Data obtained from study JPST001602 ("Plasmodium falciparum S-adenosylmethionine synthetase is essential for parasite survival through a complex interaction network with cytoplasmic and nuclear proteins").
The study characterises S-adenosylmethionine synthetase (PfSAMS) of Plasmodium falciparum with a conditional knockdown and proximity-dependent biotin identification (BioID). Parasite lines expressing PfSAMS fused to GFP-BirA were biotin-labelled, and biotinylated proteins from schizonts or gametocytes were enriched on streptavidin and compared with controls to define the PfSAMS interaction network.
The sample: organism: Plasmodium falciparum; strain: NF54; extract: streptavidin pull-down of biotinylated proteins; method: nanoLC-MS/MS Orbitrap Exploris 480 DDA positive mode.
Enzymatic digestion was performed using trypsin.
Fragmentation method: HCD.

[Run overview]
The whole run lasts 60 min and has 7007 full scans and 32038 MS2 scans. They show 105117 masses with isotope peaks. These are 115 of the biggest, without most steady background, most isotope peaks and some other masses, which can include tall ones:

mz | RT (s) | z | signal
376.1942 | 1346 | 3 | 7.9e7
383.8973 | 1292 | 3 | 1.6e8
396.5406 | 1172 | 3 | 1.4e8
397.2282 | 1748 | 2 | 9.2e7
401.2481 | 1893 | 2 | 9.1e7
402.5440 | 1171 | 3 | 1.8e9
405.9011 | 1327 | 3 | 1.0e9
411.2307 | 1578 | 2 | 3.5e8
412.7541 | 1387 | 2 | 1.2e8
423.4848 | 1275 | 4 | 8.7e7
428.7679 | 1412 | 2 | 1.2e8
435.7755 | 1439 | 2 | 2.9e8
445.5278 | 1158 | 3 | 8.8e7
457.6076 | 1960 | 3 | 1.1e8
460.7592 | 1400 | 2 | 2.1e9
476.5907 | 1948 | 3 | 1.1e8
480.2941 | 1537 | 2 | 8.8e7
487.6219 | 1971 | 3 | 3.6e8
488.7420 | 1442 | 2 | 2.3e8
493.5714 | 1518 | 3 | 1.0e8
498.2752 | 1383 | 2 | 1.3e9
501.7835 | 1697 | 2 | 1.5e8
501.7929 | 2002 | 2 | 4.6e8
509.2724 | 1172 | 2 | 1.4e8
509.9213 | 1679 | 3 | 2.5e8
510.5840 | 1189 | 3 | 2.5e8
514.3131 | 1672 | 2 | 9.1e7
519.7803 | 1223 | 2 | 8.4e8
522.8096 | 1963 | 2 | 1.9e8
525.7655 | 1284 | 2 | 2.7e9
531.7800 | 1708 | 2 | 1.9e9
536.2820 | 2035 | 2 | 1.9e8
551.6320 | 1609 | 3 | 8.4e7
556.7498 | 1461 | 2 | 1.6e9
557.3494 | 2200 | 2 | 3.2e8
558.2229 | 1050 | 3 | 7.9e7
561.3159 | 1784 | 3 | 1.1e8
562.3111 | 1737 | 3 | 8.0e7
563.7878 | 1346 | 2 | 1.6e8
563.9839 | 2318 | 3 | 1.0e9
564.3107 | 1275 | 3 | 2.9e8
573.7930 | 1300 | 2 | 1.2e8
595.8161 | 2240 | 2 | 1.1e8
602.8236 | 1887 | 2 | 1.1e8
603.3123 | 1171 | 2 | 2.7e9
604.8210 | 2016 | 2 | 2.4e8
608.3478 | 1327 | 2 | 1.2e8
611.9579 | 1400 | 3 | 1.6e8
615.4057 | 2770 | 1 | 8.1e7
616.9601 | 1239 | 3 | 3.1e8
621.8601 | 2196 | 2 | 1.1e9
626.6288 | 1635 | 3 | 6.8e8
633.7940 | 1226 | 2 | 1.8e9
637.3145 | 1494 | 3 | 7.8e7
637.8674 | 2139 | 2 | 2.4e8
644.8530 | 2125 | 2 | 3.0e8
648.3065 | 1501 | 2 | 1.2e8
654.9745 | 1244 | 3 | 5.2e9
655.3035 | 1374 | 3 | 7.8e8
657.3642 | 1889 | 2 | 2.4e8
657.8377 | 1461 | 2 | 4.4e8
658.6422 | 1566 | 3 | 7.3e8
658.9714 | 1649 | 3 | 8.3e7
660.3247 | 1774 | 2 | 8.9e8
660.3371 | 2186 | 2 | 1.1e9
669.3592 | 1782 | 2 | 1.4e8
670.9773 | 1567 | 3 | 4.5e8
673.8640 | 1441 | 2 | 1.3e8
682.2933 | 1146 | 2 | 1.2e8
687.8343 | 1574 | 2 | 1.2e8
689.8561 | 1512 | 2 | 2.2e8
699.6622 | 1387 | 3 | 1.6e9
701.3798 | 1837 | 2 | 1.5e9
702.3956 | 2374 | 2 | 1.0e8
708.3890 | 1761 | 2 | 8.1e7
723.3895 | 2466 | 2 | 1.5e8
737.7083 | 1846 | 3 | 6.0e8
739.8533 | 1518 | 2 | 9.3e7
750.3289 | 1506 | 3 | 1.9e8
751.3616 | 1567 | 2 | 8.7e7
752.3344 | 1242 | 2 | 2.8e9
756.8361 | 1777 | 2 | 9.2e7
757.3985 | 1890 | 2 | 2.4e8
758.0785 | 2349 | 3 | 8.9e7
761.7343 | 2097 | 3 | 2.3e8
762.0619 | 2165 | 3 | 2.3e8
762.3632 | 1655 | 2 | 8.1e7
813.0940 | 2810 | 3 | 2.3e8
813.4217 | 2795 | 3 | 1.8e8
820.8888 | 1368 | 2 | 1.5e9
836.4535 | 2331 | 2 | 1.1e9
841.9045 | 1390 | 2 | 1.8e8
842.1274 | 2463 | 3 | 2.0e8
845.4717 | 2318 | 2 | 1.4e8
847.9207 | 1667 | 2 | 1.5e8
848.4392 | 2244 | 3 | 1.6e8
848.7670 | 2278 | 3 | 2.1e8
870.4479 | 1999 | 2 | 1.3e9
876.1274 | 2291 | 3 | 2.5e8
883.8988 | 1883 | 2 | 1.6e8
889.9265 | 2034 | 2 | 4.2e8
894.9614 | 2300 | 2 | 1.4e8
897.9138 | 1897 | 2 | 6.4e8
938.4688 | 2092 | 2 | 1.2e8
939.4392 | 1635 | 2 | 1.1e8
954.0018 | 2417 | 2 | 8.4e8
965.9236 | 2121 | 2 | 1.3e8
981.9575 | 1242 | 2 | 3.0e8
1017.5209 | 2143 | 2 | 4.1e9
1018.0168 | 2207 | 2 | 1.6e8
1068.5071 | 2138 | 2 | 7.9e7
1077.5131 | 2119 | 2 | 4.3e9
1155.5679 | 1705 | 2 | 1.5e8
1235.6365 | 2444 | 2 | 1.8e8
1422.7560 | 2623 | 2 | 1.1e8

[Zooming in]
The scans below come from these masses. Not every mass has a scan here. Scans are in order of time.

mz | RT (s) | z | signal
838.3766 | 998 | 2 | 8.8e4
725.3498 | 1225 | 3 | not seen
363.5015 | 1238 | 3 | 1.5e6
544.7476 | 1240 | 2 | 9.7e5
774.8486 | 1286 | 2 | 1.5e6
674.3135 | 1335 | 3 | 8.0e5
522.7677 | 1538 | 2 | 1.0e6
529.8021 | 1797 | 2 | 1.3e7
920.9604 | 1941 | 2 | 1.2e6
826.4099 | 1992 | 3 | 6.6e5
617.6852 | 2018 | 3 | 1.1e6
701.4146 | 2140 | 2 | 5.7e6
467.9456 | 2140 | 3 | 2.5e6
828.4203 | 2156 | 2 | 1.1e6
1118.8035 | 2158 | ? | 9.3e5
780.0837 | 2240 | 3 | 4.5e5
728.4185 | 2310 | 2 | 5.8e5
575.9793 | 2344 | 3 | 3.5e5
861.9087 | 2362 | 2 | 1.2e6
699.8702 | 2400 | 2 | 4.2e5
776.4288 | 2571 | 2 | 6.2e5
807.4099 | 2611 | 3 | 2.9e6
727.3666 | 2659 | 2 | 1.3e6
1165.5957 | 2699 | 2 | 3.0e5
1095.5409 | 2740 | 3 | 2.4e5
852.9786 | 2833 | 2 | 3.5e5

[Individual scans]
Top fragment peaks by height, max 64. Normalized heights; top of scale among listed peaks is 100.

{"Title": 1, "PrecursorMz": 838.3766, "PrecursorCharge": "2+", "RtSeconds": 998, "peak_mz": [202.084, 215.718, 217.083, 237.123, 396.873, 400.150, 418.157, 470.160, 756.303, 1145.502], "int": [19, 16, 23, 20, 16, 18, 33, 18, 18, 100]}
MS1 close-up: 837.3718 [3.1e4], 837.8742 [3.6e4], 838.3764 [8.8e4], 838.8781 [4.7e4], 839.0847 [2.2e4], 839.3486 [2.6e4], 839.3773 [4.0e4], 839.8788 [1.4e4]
Putative peptide: TDSNIPDSNENVENK, 0.60
Identified fragments: {"internal SN": 202.084, "b2": 217.083, "b4-H2O": 400.150, "b4": 418.157, "y10": 1145.502}

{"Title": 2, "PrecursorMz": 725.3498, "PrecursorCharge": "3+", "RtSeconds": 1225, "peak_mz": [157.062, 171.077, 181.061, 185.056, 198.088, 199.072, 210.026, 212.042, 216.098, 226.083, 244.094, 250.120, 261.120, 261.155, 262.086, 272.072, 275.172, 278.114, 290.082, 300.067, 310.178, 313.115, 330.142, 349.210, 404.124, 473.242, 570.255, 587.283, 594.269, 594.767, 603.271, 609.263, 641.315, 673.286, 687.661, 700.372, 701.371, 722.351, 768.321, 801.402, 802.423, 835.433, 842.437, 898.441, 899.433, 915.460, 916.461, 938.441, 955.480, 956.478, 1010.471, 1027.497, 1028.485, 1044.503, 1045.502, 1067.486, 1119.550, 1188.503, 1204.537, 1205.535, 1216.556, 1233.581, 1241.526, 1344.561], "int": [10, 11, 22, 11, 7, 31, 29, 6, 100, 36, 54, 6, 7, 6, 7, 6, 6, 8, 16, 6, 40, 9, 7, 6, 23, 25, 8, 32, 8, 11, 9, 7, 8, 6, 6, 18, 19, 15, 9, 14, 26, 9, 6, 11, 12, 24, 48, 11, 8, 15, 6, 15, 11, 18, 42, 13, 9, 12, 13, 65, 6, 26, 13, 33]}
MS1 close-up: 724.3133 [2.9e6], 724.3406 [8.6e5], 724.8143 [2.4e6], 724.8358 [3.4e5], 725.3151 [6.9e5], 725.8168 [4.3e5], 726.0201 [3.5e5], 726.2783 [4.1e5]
Putative peptide: LDNEHIIIENSKDDNYNK, 0.90
Identified fragments: {"y4-NH3++": 261.120, "y2": 261.155, "b5": 609.263, "y17+++": 687.661, "b6": 722.351, "y6": 768.321, "b7": 835.433, "y15++": 916.461}
Likely interfering peptide: NEC[+57.0215]ENTLNYYK/2 at m/z 724.31, with b2 244.094, y2 310.178, b3 404.124, y3 473.242, y4 587.283, y5 700.372, y7 915.460, y8 1044.503, y9 1204.537

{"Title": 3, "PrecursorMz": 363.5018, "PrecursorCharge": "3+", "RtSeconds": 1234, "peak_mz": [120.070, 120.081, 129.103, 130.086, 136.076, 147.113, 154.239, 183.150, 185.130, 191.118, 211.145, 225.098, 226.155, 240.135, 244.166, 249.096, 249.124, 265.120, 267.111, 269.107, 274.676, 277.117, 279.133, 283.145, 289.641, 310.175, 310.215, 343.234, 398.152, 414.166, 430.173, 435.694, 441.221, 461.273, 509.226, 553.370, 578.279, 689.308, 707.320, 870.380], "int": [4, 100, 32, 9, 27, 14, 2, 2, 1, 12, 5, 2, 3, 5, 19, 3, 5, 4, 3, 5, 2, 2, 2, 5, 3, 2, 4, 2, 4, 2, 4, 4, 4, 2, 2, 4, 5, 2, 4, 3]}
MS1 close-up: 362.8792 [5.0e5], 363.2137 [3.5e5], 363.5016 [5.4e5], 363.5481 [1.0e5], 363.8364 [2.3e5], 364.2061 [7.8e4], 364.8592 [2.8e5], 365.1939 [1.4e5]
Putative peptide: AFYEHMYK, 0.99
Identified fragments: {"F immonium": 120.081, "y1-H2O": 129.103, "y1-NH3": 130.086, "Y immonium": 136.076, "y1": 147.113, "a2": 191.118, "internal EH-H2O": 249.096, "internal EH": 267.111, "internal HM": 269.107, "y4++": 289.641, "y2": 310.175, "internal EHM": 398.152, "internal YEH": 430.173, "y6++": 435.694, "y3": 441.221, "y7++": 509.226, "y4": 578.279, "y5-H2O": 689.308, "y5": 707.320, "y6": 870.380}

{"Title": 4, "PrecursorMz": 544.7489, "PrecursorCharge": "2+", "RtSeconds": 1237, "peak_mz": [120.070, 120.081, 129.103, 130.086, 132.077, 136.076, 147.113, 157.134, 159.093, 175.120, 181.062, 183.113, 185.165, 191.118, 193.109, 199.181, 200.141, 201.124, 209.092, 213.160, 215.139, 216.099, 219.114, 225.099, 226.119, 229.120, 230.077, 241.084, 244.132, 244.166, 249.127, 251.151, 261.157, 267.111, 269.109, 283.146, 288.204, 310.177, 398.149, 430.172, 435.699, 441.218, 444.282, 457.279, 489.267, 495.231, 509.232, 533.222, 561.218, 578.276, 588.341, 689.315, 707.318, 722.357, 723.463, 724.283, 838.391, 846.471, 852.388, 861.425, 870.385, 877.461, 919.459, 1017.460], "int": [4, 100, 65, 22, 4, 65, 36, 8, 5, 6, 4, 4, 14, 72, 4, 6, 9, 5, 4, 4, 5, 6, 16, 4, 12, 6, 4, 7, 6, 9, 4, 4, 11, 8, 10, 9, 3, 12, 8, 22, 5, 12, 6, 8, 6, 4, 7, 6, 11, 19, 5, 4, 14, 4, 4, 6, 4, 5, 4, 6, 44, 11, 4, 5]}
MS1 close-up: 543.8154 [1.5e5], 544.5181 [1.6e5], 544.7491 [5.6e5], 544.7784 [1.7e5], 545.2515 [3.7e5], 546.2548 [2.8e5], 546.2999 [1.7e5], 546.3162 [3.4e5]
The same neutral mass as scan 3, in a different charge state and at about the same time. The peaks in common include scan 3's y1, y2, y3, y4, y5, y6, y6++ and y7++.
Putative peptide: AFYEHMYK, 0.99
Identified fragments: {"F immonium": 120.081, "y1-H2O": 129.103, "y1-NH3": 130.086, "Y immonium": 136.076, "y1": 147.113, "a2": 191.118, "b2": 219.114, "internal EH": 267.111, "internal HM": 269.109, "y2": 310.177, "internal EHM": 398.149, "internal YEH": 430.172, "y6++": 435.699, "y3": 441.218, "y7++": 509.232, "internal YEHM": 561.218, "y4": 578.276, "y5-H2O": 689.315, "y5": 707.318, "y6": 870.385, "y7": 1017.460}

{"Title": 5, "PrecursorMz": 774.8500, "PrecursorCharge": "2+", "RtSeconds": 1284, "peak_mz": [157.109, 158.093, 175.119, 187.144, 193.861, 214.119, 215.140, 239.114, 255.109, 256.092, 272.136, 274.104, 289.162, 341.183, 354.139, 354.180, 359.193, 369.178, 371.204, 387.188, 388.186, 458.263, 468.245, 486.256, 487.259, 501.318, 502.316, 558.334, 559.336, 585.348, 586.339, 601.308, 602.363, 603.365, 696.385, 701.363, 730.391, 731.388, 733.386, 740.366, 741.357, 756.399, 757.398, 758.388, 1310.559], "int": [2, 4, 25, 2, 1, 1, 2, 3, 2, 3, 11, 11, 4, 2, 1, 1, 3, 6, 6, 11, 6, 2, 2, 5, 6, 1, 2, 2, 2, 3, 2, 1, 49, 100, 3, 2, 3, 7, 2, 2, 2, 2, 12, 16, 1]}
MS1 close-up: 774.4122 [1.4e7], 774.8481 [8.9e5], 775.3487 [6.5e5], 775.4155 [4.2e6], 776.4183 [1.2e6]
Putative peptide: THDIYETYDTYK, 0.60
Identified fragments: {"b2": 239.114, "b3": 354.139, "y10": 1310.559}

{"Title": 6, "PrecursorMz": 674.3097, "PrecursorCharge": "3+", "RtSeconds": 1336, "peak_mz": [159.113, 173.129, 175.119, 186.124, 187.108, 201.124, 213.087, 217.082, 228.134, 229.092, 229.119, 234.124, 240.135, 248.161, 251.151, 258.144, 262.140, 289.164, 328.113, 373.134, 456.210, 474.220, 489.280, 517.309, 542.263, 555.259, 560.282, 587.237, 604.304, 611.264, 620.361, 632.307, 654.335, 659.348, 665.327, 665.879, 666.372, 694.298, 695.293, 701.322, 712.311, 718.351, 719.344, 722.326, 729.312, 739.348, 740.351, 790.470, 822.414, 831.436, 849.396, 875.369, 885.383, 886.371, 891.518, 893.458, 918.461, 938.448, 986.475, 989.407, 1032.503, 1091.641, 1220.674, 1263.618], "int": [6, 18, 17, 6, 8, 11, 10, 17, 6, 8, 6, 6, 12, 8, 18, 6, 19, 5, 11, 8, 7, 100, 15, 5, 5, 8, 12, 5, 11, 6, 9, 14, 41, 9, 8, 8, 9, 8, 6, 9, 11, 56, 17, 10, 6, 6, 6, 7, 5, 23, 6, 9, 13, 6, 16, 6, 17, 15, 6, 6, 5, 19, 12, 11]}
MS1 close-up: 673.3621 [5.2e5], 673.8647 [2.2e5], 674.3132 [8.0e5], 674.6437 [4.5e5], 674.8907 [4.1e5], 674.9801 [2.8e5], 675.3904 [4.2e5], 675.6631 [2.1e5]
Putative peptide: IHMNDTYNNSINDNSLR, 0.99
Identified fragments: {"y1": 175.119, "b2": 251.151, "y4": 489.280, "b10-NH3++": 587.237, "y5": 604.304, "b5": 611.264, "b6-H2O": 694.298, "y6-NH3": 701.322, "b6": 712.311, "y6": 718.351, "y7": 831.436, "b7": 875.369, "y8": 918.461, "y9": 1032.503}
Likely interfering peptide: KETVTAVLSTTAK/2 at m/z 674.89, with b2 258.144, y6 620.361, y8 790.470, y9 891.518, y11 1091.641, y12 1220.674

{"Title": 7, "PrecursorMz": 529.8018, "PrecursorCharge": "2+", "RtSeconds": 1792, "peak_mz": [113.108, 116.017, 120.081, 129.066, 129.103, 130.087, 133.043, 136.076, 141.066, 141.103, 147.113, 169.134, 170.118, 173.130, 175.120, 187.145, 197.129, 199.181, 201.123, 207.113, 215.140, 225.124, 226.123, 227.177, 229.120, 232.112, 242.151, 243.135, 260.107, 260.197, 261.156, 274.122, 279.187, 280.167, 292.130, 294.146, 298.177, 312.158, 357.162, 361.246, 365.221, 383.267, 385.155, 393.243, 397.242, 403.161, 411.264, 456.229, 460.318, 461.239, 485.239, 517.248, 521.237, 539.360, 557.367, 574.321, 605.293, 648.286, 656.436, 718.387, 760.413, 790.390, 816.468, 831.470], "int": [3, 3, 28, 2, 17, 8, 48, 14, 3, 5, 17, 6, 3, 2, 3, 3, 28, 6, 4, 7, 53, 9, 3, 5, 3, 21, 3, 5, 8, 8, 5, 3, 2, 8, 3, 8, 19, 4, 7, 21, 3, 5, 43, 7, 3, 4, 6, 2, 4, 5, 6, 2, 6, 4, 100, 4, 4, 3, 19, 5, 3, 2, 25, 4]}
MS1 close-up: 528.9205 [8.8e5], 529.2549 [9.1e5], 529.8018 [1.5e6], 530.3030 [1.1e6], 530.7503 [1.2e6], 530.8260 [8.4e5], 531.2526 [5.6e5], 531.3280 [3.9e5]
Putative peptide: ELC[+57.0215]VPVTIK, 0.99
Identified fragments: {"y1-H2O": 129.103, "y1-NH3": 130.087, "C(cam) immonium": 133.043, "y1": 147.113, "internal VP-CO": 169.134, "internal VT-CO": 173.130, "internal VP": 197.129, "internal VT": 201.123, "a2": 215.140, "b2-H2O": 225.124, "internal C[+57.0215]V-CO": 232.112, "b2": 243.135, "internal C[+57.0215]V": 260.107, "y2": 260.197, "internal LC[+57.0215]": 274.122, "y5++": 279.187, "internal PVT-H2O": 280.167, "internal PVT": 298.177, "internal C[+57.0215]VP": 357.162, "y3": 361.246, "b3-H2O": 385.155, "b3": 403.161, "internal PVTI": 411.264, "internal C[+57.0215]VPV": 456.229, "y4": 460.318, "y5-H2O": 539.360, "y5": 557.367, "y6": 656.436, "y7": 816.468}
Likely interfering peptide: KC[+57.0215]LDMFSELAENK/3 at m/z 528.92, with y2 261.156, y4 461.239, b4 517.248, y5 574.321, b5 648.286

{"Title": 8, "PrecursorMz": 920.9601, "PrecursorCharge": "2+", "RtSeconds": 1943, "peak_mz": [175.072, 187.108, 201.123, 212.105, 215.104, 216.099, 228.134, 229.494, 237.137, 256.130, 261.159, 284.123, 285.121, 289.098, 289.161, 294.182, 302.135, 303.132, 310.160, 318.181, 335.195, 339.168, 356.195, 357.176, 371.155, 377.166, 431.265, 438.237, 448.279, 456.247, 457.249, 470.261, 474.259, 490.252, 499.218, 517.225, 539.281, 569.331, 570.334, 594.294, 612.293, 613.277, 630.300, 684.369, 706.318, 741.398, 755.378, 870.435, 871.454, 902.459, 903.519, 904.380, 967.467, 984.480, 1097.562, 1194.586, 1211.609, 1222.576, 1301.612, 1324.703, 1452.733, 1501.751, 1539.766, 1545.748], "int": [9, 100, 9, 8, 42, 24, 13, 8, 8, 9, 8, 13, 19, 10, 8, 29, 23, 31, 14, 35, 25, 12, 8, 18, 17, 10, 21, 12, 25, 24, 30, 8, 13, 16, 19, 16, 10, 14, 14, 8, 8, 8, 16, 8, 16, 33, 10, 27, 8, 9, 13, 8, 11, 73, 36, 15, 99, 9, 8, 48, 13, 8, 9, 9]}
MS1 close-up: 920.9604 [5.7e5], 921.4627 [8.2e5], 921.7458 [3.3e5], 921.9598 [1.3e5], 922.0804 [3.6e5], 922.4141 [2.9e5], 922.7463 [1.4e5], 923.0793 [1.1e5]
Putative peptide: DVSSQININEGNLYFK, 0.99
Identified fragments: {"internal SS": 175.072, "a2": 187.108, "b2": 215.104, "internal SQ": 216.099, "internal IN": 228.134, "b3-H2O": 284.123, "internal SSQ-H2O": 285.121, "y2": 294.182, "b3": 302.135, "internal SSQ": 303.132, "internal INE-H2O": 339.168, "internal QIN": 356.195, "internal INE": 357.176, "b4-H2O": 371.155, "y3": 457.249, "b5-H2O": 499.218, "b5": 517.225, "y4": 570.334, "b6-H2O": 612.293, "b6-NH3": 613.277, "b6": 630.300, "y5": 684.369, "y6": 741.398, "y7": 870.435, "y8-NH3": 967.467, "y8": 984.480, "y9": 1097.562, "y10-NH3": 1194.586, "y10": 1211.609, "y11": 1324.703, "y12": 1452.733, "y13": 1539.766}

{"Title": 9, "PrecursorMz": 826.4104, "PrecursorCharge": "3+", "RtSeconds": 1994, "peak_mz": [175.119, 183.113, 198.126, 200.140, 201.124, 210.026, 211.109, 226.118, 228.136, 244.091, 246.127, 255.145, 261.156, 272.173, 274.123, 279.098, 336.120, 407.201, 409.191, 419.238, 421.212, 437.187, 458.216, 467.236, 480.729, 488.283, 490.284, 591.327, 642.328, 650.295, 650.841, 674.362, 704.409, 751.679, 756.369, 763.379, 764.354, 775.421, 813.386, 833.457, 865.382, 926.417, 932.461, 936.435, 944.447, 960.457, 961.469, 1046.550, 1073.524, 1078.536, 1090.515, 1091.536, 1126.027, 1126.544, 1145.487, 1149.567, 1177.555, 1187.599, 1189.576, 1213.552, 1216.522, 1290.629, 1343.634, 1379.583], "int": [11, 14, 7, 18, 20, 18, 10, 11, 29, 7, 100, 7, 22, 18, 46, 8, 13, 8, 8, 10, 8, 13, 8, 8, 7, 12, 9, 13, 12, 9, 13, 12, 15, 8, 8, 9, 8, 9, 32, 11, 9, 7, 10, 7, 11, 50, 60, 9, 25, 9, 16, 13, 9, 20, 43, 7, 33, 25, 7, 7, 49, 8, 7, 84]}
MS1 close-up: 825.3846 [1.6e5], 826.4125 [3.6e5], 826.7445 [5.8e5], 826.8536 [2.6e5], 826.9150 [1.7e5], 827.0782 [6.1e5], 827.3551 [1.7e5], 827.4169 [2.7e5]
Putative peptide: ERLENNGFINLSEGETWNLNK, 0.99
Identified fragments: {"y2": 261.156, "b7++": 407.201, "b8++": 480.729, "y4": 488.283, "b5": 642.328, "b11++": 650.841, "y5": 674.362, "b6": 756.369, "y6": 775.421, "b7": 813.386, "a8": 932.461, "y8-NH3": 944.447, "b8": 960.457, "y8": 961.469, "b9": 1073.524, "y9": 1090.515, "y10": 1177.555, "b10": 1187.599, "y11": 1290.629}

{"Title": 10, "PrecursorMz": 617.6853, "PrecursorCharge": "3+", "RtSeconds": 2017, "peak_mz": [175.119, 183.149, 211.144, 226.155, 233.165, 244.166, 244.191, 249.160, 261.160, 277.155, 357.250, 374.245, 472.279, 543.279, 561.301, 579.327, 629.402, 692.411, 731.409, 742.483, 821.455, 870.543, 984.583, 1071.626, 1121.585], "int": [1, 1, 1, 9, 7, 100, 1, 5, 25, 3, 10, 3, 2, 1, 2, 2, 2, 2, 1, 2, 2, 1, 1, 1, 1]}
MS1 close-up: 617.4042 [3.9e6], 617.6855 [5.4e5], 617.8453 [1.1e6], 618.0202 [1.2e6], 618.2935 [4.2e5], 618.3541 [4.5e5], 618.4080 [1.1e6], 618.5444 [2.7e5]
Putative peptide: IYIPINNSIHTIPIDK, 0.60
Identified fragments: {"a2": 249.160, "b2": 277.155, "y4": 472.279, "y13++": 731.409}

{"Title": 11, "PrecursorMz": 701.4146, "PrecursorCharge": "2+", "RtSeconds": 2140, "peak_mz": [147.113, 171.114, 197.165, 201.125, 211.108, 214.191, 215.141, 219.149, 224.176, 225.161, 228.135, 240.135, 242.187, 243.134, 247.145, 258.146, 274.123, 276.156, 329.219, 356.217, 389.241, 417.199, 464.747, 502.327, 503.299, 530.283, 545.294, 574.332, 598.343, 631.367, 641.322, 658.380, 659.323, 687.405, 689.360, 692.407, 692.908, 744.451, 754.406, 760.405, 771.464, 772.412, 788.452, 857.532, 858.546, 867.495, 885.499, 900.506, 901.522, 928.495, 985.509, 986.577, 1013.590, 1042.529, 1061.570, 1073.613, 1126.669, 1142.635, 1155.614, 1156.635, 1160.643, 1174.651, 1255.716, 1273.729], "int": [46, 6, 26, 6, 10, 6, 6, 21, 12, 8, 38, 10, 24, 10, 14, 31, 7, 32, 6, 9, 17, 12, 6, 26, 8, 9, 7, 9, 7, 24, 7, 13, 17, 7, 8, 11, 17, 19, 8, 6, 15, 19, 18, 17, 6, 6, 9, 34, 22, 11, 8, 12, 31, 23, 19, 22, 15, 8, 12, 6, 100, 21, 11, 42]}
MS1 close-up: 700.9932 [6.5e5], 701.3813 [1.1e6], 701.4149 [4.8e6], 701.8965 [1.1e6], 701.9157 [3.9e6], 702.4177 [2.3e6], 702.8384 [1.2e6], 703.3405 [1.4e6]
Putative peptide: KLSSELIELLEK, 0.99
Identified fragments: {"y1": 147.113, "internal LS": 201.125, "a2": 214.191, "internal EL-CO": 215.141, "b2-H2O": 224.176, "b2-NH3": 225.161, "b2": 242.187, "internal EL": 243.134, "y2-H2O": 258.146, "y2": 276.156, "b3": 329.219, "internal ELI": 356.217, "y3": 389.241, "internal LSSE": 417.199, "y4": 502.327, "b5": 545.294, "y5": 631.367, "b6": 658.380, "precursor-H2O++": 692.407, "precursor-NH3++": 692.908, "y6": 744.451, "b7": 771.464, "y7": 857.532, "b8": 900.506, "y8": 986.577, "b9": 1013.590, "y9": 1073.613, "b10": 1126.669, "y10-H2O": 1142.635, "y10": 1160.643, "b11": 1255.716, "y11": 1273.729}
Likely interfering peptide: FVLGGPAADAGLTGR/2 at m/z 701.38, with b2 247.145, y6 574.332, y7 689.360, y11 985.509, y12 1042.529, y13 1155.614

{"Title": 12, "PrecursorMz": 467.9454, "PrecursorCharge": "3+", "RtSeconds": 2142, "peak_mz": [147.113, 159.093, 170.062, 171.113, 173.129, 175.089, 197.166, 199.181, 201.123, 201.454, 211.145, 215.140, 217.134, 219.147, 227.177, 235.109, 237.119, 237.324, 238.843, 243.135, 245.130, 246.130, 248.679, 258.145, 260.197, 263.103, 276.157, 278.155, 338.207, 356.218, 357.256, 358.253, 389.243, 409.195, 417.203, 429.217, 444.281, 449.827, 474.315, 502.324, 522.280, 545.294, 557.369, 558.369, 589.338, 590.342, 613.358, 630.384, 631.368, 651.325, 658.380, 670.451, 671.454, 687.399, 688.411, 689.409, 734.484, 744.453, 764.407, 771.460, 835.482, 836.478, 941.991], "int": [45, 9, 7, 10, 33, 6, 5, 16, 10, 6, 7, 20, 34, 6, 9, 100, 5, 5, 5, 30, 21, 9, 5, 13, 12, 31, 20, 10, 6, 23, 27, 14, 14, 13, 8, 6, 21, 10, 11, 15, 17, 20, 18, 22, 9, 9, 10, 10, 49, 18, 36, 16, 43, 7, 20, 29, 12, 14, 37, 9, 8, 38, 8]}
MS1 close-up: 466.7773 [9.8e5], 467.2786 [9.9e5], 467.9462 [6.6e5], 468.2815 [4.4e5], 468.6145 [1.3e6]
Same neutral mass as scan 11, at another charge and at about the same time. Recurring here: scan 11's b6, b7, y1, y2, y3, y4, y5 and y6.
Putative peptide: KLSSELIELLEK, 0.99
Identified fragments: {"y1": 147.113, "y2-H2O": 258.145, "y2": 276.157, "internal ELI-H2O": 338.207, "internal ELI": 356.218, "y3": 389.243, "internal LSSE": 417.203, "y4": 502.324, "b5": 545.294, "y5-H2O": 613.358, "a6": 630.384, "y5": 631.368, "b6": 658.380, "y6": 744.453, "b7": 771.460}

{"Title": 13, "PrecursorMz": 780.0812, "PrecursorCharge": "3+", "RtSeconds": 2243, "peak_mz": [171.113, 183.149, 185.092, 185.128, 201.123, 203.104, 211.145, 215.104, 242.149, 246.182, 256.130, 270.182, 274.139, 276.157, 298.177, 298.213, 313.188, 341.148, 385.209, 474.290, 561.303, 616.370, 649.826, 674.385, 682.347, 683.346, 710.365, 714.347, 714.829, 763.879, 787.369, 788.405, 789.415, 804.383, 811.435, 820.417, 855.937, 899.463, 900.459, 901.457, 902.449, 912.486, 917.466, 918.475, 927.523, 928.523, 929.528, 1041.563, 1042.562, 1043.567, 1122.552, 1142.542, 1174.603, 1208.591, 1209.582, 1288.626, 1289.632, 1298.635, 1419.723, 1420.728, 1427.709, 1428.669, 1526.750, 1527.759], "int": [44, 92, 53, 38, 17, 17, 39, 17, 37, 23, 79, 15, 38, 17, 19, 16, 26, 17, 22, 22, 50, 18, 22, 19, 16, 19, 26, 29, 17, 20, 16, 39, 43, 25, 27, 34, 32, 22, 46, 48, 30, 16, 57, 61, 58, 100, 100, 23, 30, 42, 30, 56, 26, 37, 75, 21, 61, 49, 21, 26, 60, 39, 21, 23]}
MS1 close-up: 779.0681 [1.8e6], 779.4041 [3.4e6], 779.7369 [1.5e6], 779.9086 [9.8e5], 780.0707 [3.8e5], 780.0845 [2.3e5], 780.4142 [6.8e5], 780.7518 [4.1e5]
Putative peptide: TTALQIALVEGVSDEHIGSLER, 0.99
Identified fragments: {"b2-H2O": 185.092, "b2": 203.104, "b3-H2O": 256.130, "b3": 274.139, "internal IAL": 298.213, "internal ALQ": 313.188, "y5": 561.303, "y12++": 649.826, "y6": 674.385, "y13++": 714.347, "y14++": 763.879, "y7": 811.435, "y15++": 820.417, "y16++": 855.937, "y17++": 912.486, "y10": 1142.542, "y12": 1298.635, "y14": 1526.750, "y14 M+1": 1527.759}
Likely interfering peptide: GLVDMNPDQILDVK/2 at m/z 778.91, with b2 171.113, y2 246.182, b3 270.182, b4 385.209, y8 927.523, y9 1041.563

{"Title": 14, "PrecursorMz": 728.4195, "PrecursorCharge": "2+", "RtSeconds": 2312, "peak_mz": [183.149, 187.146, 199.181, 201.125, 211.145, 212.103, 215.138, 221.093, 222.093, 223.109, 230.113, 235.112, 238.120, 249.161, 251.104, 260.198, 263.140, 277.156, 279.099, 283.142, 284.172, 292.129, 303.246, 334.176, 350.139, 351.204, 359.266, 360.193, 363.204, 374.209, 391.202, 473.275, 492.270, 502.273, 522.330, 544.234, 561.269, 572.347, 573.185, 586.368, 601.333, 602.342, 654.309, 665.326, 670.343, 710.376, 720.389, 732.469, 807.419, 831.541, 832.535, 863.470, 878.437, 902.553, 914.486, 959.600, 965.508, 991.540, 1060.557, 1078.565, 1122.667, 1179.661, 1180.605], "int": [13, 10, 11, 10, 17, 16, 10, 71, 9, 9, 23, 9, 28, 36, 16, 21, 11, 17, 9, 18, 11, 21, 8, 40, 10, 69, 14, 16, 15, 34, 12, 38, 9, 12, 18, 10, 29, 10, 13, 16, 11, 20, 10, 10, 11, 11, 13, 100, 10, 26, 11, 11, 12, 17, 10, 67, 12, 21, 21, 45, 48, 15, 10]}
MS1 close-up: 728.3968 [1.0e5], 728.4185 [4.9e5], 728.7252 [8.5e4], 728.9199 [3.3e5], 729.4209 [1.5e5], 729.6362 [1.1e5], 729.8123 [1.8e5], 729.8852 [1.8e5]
Putative peptide: YGIYGAVPIYVIK, 0.99
Identified fragments: {"b2": 221.093, "y2": 260.198, "internal YGA": 292.129, "b3": 334.176, "y3": 359.266, "internal PIY": 374.209, "internal GIYG": 391.202, "internal VPIY": 473.275, "y4": 522.330, "y6": 732.469, "y7": 831.541, "y9": 959.600, "y10": 1122.667}

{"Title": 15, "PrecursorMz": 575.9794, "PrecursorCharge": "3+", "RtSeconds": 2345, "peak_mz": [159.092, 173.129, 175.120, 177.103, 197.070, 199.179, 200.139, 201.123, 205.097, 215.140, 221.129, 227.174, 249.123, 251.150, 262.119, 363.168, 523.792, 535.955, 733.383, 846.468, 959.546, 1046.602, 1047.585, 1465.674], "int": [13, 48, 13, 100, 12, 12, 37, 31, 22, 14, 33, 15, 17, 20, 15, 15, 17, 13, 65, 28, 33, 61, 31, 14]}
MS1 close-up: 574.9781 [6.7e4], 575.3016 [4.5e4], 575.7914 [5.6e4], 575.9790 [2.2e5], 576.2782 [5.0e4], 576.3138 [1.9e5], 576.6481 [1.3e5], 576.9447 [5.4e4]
Putative peptide: GFTFNISLLSDDIKR, 0.90
Identified fragments: {"internal IS-CO": 173.129, "y1": 175.120, "a2": 177.103, "internal LL-CO": 199.179, "y3-NH3++": 200.139, "internal IS": 201.123, "b2": 205.097, "internal FT-CO": 221.129, "internal LL": 227.174, "internal FT": 249.123, "internal FN": 262.119, "internal TFN": 363.168, "y9++": 523.792, "y6": 733.383, "y7": 846.468, "y8": 959.546, "y9": 1046.602}

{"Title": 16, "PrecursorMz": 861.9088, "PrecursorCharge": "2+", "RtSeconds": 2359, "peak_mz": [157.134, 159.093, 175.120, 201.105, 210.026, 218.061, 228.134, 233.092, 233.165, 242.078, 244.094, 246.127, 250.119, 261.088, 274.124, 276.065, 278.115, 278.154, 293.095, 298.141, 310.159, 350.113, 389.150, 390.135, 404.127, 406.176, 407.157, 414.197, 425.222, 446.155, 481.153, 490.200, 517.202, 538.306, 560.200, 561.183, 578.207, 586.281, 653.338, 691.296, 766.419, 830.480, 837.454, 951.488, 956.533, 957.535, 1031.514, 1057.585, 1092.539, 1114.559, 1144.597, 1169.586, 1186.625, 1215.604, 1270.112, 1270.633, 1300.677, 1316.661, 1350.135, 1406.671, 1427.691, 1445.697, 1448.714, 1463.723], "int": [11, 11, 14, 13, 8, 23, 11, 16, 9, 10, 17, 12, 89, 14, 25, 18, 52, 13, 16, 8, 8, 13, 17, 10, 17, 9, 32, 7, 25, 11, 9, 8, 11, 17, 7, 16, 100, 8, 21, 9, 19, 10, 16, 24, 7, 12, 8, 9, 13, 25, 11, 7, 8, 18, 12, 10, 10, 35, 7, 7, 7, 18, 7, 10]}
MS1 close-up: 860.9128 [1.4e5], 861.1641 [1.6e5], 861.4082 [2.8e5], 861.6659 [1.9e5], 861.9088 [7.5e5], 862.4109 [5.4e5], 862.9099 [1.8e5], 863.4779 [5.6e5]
Putative peptide: NYETTYNALDIFMK, 0.99
Identified fragments: {"a2": 250.119, "b2-NH3": 261.088, "b2": 278.115, "y2": 278.154, "b3-H2O": 389.150, "b3-NH3": 390.135, "b3": 407.157, "internal NALD": 414.197, "y3": 425.222, "b4-H2O": 490.200, "y4": 538.306, "y5": 653.338, "y6": 766.419, "y7": 837.454, "y8": 951.488, "y9": 1114.559, "y10": 1215.604, "y11": 1316.661, "y12-H2O": 1427.691, "y12": 1445.697}

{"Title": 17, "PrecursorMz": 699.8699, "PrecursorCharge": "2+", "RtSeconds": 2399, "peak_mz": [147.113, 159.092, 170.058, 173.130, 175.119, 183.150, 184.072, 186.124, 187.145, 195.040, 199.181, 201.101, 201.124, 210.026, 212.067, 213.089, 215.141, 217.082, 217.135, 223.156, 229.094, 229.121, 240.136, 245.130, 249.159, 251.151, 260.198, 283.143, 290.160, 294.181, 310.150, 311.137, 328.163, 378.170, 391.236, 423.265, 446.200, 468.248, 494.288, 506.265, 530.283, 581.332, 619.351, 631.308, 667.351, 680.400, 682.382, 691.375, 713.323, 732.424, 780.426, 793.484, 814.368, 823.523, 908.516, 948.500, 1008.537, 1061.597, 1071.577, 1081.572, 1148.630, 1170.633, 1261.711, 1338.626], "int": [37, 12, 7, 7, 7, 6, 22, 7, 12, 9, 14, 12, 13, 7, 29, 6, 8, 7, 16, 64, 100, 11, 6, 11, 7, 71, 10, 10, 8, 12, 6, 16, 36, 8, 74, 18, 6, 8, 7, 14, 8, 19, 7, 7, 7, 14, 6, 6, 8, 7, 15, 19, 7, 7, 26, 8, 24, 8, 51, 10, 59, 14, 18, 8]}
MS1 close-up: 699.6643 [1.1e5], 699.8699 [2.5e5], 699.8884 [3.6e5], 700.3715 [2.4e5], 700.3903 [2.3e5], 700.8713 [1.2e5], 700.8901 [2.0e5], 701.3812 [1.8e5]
Putative peptide: NNVYDIVSAYLK, 0.99
Identified fragments: {"y1": 147.113, "a2": 201.101, "b2-NH3": 212.067, "b2": 229.094, "y2": 260.198, "b3-H2O": 310.150, "b3-NH3": 311.137, "b3": 328.163, "internal VYD": 378.170, "y3": 423.265, "y5": 581.332, "y6": 680.400, "y7": 793.484, "y8": 908.516, "y9": 1071.577}

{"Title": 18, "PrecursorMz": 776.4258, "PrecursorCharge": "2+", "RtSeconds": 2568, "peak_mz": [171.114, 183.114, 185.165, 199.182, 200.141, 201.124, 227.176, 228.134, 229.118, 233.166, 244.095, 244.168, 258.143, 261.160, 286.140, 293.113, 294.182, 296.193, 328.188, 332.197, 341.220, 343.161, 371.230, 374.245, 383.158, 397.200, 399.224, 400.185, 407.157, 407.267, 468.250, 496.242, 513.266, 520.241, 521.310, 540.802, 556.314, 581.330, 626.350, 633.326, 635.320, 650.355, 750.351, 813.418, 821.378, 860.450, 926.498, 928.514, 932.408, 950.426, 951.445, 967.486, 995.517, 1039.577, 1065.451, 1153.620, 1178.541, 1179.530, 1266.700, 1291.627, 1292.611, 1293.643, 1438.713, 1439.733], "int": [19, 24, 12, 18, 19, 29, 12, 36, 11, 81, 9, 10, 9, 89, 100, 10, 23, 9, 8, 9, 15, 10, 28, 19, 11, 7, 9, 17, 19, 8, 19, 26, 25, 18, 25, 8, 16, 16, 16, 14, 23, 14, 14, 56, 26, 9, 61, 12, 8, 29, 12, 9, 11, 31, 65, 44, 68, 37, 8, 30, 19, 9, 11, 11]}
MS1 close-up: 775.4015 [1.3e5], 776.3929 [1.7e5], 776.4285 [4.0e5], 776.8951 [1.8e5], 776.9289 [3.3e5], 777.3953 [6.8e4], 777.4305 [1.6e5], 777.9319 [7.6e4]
Putative peptide: IGDINIIYENLFK, 0.99
Identified fragments: {"b2": 171.114, "a3": 258.143, "b3": 286.140, "y2": 294.182, "internal INI": 341.220, "internal DIN": 343.161, "a4": 371.230, "b4": 399.224, "internal GDIN": 400.185, "internal YEN": 407.157, "y3": 407.267, "b5-NH3": 496.242, "b5": 513.266, "internal IYEN": 520.241, "y4": 521.310, "b6": 626.350, "y5-NH3": 633.326, "y5": 650.355, "y6": 813.418, "y7": 926.498, "y8": 1039.577, "y9": 1153.620, "y10": 1266.700}
Likely interfering peptide: LFILDEADEMLSR/2 at m/z 776.39, with b2 261.160, b3 374.245, y5 635.320, y6 750.351, y7 821.378, y8 950.426, y9 1065.451, y10 1178.541, y11 1291.627

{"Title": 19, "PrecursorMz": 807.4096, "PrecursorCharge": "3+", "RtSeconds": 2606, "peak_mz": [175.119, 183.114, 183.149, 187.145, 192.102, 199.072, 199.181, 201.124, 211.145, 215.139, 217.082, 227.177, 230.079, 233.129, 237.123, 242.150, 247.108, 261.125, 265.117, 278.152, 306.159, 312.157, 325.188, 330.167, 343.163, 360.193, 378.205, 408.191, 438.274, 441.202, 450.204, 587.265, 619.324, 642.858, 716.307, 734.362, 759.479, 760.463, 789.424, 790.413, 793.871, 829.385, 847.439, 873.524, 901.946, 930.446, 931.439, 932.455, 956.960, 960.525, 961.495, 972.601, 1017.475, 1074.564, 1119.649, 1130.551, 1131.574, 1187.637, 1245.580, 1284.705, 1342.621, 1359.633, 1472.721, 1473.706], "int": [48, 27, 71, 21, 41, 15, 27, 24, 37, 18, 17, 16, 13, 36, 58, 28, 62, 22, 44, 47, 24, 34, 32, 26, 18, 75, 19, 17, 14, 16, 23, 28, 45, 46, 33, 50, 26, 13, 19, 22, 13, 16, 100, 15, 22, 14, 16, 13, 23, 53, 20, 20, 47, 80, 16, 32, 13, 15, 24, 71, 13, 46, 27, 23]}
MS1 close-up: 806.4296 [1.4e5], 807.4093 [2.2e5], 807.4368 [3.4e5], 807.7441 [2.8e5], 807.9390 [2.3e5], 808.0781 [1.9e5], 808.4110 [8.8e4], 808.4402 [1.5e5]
Putative peptide: YTILQSELLNDLSTIEHGDMK, 0.99
Identified fragments: {"a2": 237.123, "b2-H2O": 247.108, "y2-NH3": 261.125, "b2": 265.117, "y2": 278.152, "internal SEL-H2O": 312.157, "internal SEL": 330.167, "internal LND": 343.163, "b3-H2O": 360.193, "b3": 378.205, "y4": 450.204, "y5": 587.265, "y6": 716.307, "y7": 829.385, "y8": 930.446, "y17-NH3++": 956.960, "y9": 1017.475, "y10": 1130.551, "y11": 1245.580, "y12": 1359.633, "y13": 1472.721}

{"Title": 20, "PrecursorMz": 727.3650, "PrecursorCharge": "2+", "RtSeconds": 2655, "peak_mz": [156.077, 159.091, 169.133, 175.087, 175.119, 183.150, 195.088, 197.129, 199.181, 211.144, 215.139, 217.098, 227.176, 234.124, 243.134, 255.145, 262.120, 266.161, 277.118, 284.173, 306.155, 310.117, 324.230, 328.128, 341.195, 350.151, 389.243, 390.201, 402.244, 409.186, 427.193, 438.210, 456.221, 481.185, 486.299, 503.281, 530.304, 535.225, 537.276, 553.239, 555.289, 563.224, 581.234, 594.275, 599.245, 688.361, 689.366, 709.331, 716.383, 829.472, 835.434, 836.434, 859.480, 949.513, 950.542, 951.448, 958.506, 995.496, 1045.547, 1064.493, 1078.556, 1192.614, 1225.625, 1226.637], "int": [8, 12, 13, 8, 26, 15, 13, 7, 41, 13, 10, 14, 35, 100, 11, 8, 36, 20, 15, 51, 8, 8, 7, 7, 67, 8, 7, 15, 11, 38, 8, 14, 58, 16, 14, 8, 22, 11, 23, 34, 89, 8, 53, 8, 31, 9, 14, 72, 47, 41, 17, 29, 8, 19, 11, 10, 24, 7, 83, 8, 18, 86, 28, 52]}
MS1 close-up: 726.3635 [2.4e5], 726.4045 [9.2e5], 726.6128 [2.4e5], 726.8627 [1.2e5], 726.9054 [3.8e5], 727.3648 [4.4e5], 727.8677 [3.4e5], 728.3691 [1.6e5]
Putative peptide: NFFSELWQNIR, 0.99
Identified fragments: {"W immonium": 159.091, "y1": 175.119, "a2": 234.124, "b2": 262.120, "y3": 402.244, "b3": 409.186, "y4": 530.304, "y5": 716.383, "y6": 829.472, "y7": 958.506, "y8": 1045.547, "y9": 1192.614}

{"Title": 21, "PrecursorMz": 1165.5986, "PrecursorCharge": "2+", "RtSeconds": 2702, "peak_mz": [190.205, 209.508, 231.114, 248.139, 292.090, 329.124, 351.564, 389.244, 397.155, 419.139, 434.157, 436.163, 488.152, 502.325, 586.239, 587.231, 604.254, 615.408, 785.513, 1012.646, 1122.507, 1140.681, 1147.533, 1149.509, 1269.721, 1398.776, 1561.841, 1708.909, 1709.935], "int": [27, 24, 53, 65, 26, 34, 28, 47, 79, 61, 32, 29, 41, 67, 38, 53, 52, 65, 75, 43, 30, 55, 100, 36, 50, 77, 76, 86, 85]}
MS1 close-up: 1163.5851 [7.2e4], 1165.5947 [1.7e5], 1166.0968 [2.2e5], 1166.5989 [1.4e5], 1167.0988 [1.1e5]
Putative peptide: QFC[+57.0215]SVFYEEQNLGILLLEK, 0.99
Identified fragments: {"a2": 248.139, "y3": 389.244, "b3-NH3": 419.139, "b3": 436.163, "y4": 502.325, "b5-H2O": 604.254, "y5": 615.408, "y7": 785.513, "y9": 1012.646, "y10": 1140.681, "y11": 1269.721, "y12": 1398.776, "y13": 1561.841, "y14": 1708.909}

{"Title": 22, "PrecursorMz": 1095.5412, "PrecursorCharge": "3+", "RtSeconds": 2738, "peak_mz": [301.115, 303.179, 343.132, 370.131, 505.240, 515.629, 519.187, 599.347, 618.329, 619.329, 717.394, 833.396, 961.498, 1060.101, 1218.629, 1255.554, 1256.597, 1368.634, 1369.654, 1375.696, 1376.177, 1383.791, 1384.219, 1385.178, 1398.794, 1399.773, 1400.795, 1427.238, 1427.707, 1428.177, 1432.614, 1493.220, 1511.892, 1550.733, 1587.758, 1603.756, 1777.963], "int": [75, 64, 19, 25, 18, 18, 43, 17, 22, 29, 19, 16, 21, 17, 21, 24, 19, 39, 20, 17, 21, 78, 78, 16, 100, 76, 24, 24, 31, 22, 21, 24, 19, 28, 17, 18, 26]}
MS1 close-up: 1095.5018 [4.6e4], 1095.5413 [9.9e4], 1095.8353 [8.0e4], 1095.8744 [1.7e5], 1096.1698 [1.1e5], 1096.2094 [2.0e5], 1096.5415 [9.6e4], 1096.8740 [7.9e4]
Putative peptide: NADMSPSFSDDNILHEIPLNLTQINNIMK, 0.90
Identified fragments: {"b3": 301.115, "b5": 519.187, "y5": 619.329, "y8": 961.498, "y12": 1398.794, "y25++": 1427.238, "y15": 1777.963}

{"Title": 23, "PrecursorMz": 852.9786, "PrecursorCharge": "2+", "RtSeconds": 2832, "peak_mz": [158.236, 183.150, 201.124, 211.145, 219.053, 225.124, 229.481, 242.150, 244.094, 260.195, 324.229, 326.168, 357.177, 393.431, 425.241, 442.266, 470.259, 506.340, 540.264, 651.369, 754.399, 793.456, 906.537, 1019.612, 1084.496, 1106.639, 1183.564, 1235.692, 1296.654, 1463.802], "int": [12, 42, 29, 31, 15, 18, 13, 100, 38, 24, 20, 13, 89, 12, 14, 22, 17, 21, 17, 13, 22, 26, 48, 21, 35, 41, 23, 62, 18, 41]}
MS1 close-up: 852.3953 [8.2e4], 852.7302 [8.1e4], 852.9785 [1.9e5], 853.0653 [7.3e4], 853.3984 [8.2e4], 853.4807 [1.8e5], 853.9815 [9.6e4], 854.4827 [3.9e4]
Putative peptide: IQDIESILSEAFVLK, 0.99
Identified fragments: {"internal SI": 201.124, "b2-NH3": 225.124, "b2": 242.150, "internal QD": 244.094, "y2": 260.195, "b3": 357.177, "a4": 442.266, "b4": 470.259, "y4": 506.340, "y7": 793.456, "y8": 906.537, "y9": 1019.612, "y10": 1106.639, "y11": 1235.692, "y13": 1463.802}

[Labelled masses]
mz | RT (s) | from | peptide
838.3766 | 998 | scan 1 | TDSNIPDSNENVENK (uncertain)
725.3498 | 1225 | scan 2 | LDNEHIIIENSKDDNYNK
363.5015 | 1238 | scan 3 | AFYEHMYK
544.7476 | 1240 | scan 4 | AFYEHMYK
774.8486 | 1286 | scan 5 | THDIYETYDTYK (uncertain)
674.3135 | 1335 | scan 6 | IHMNDTYNNSINDNSLR
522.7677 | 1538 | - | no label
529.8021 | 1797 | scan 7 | ELC[+57.0215]VPVTIK
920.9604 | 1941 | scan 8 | DVSSQININEGNLYFK
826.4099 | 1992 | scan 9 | ERLENNGFINLSEGETWNLNK
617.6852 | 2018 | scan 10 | IYIPINNSIHTIPIDK (uncertain)
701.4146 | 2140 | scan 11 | KLSSELIELLEK
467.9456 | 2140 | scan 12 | KLSSELIELLEK
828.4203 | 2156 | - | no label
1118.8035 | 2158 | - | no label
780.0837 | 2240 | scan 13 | TTALQIALVEGVSDEHIGSLER
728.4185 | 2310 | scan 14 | YGIYGAVPIYVIK
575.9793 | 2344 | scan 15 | GFTFNISLLSDDIKR
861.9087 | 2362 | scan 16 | NYETTYNALDIFMK
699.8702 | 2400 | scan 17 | NNVYDIVSAYLK
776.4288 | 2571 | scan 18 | IGDINIIYENLFK
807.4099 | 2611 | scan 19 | YTILQSELLNDLSTIEHGDMK
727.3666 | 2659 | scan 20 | NFFSELWQNIR
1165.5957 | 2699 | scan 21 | QFC[+57.0215]SVFYEEQNLGILLLEK
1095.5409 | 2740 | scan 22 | NADMSPSFSDDNILHEIPLNLTQINNIMK
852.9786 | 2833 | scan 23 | IQDIESILSEAFVLK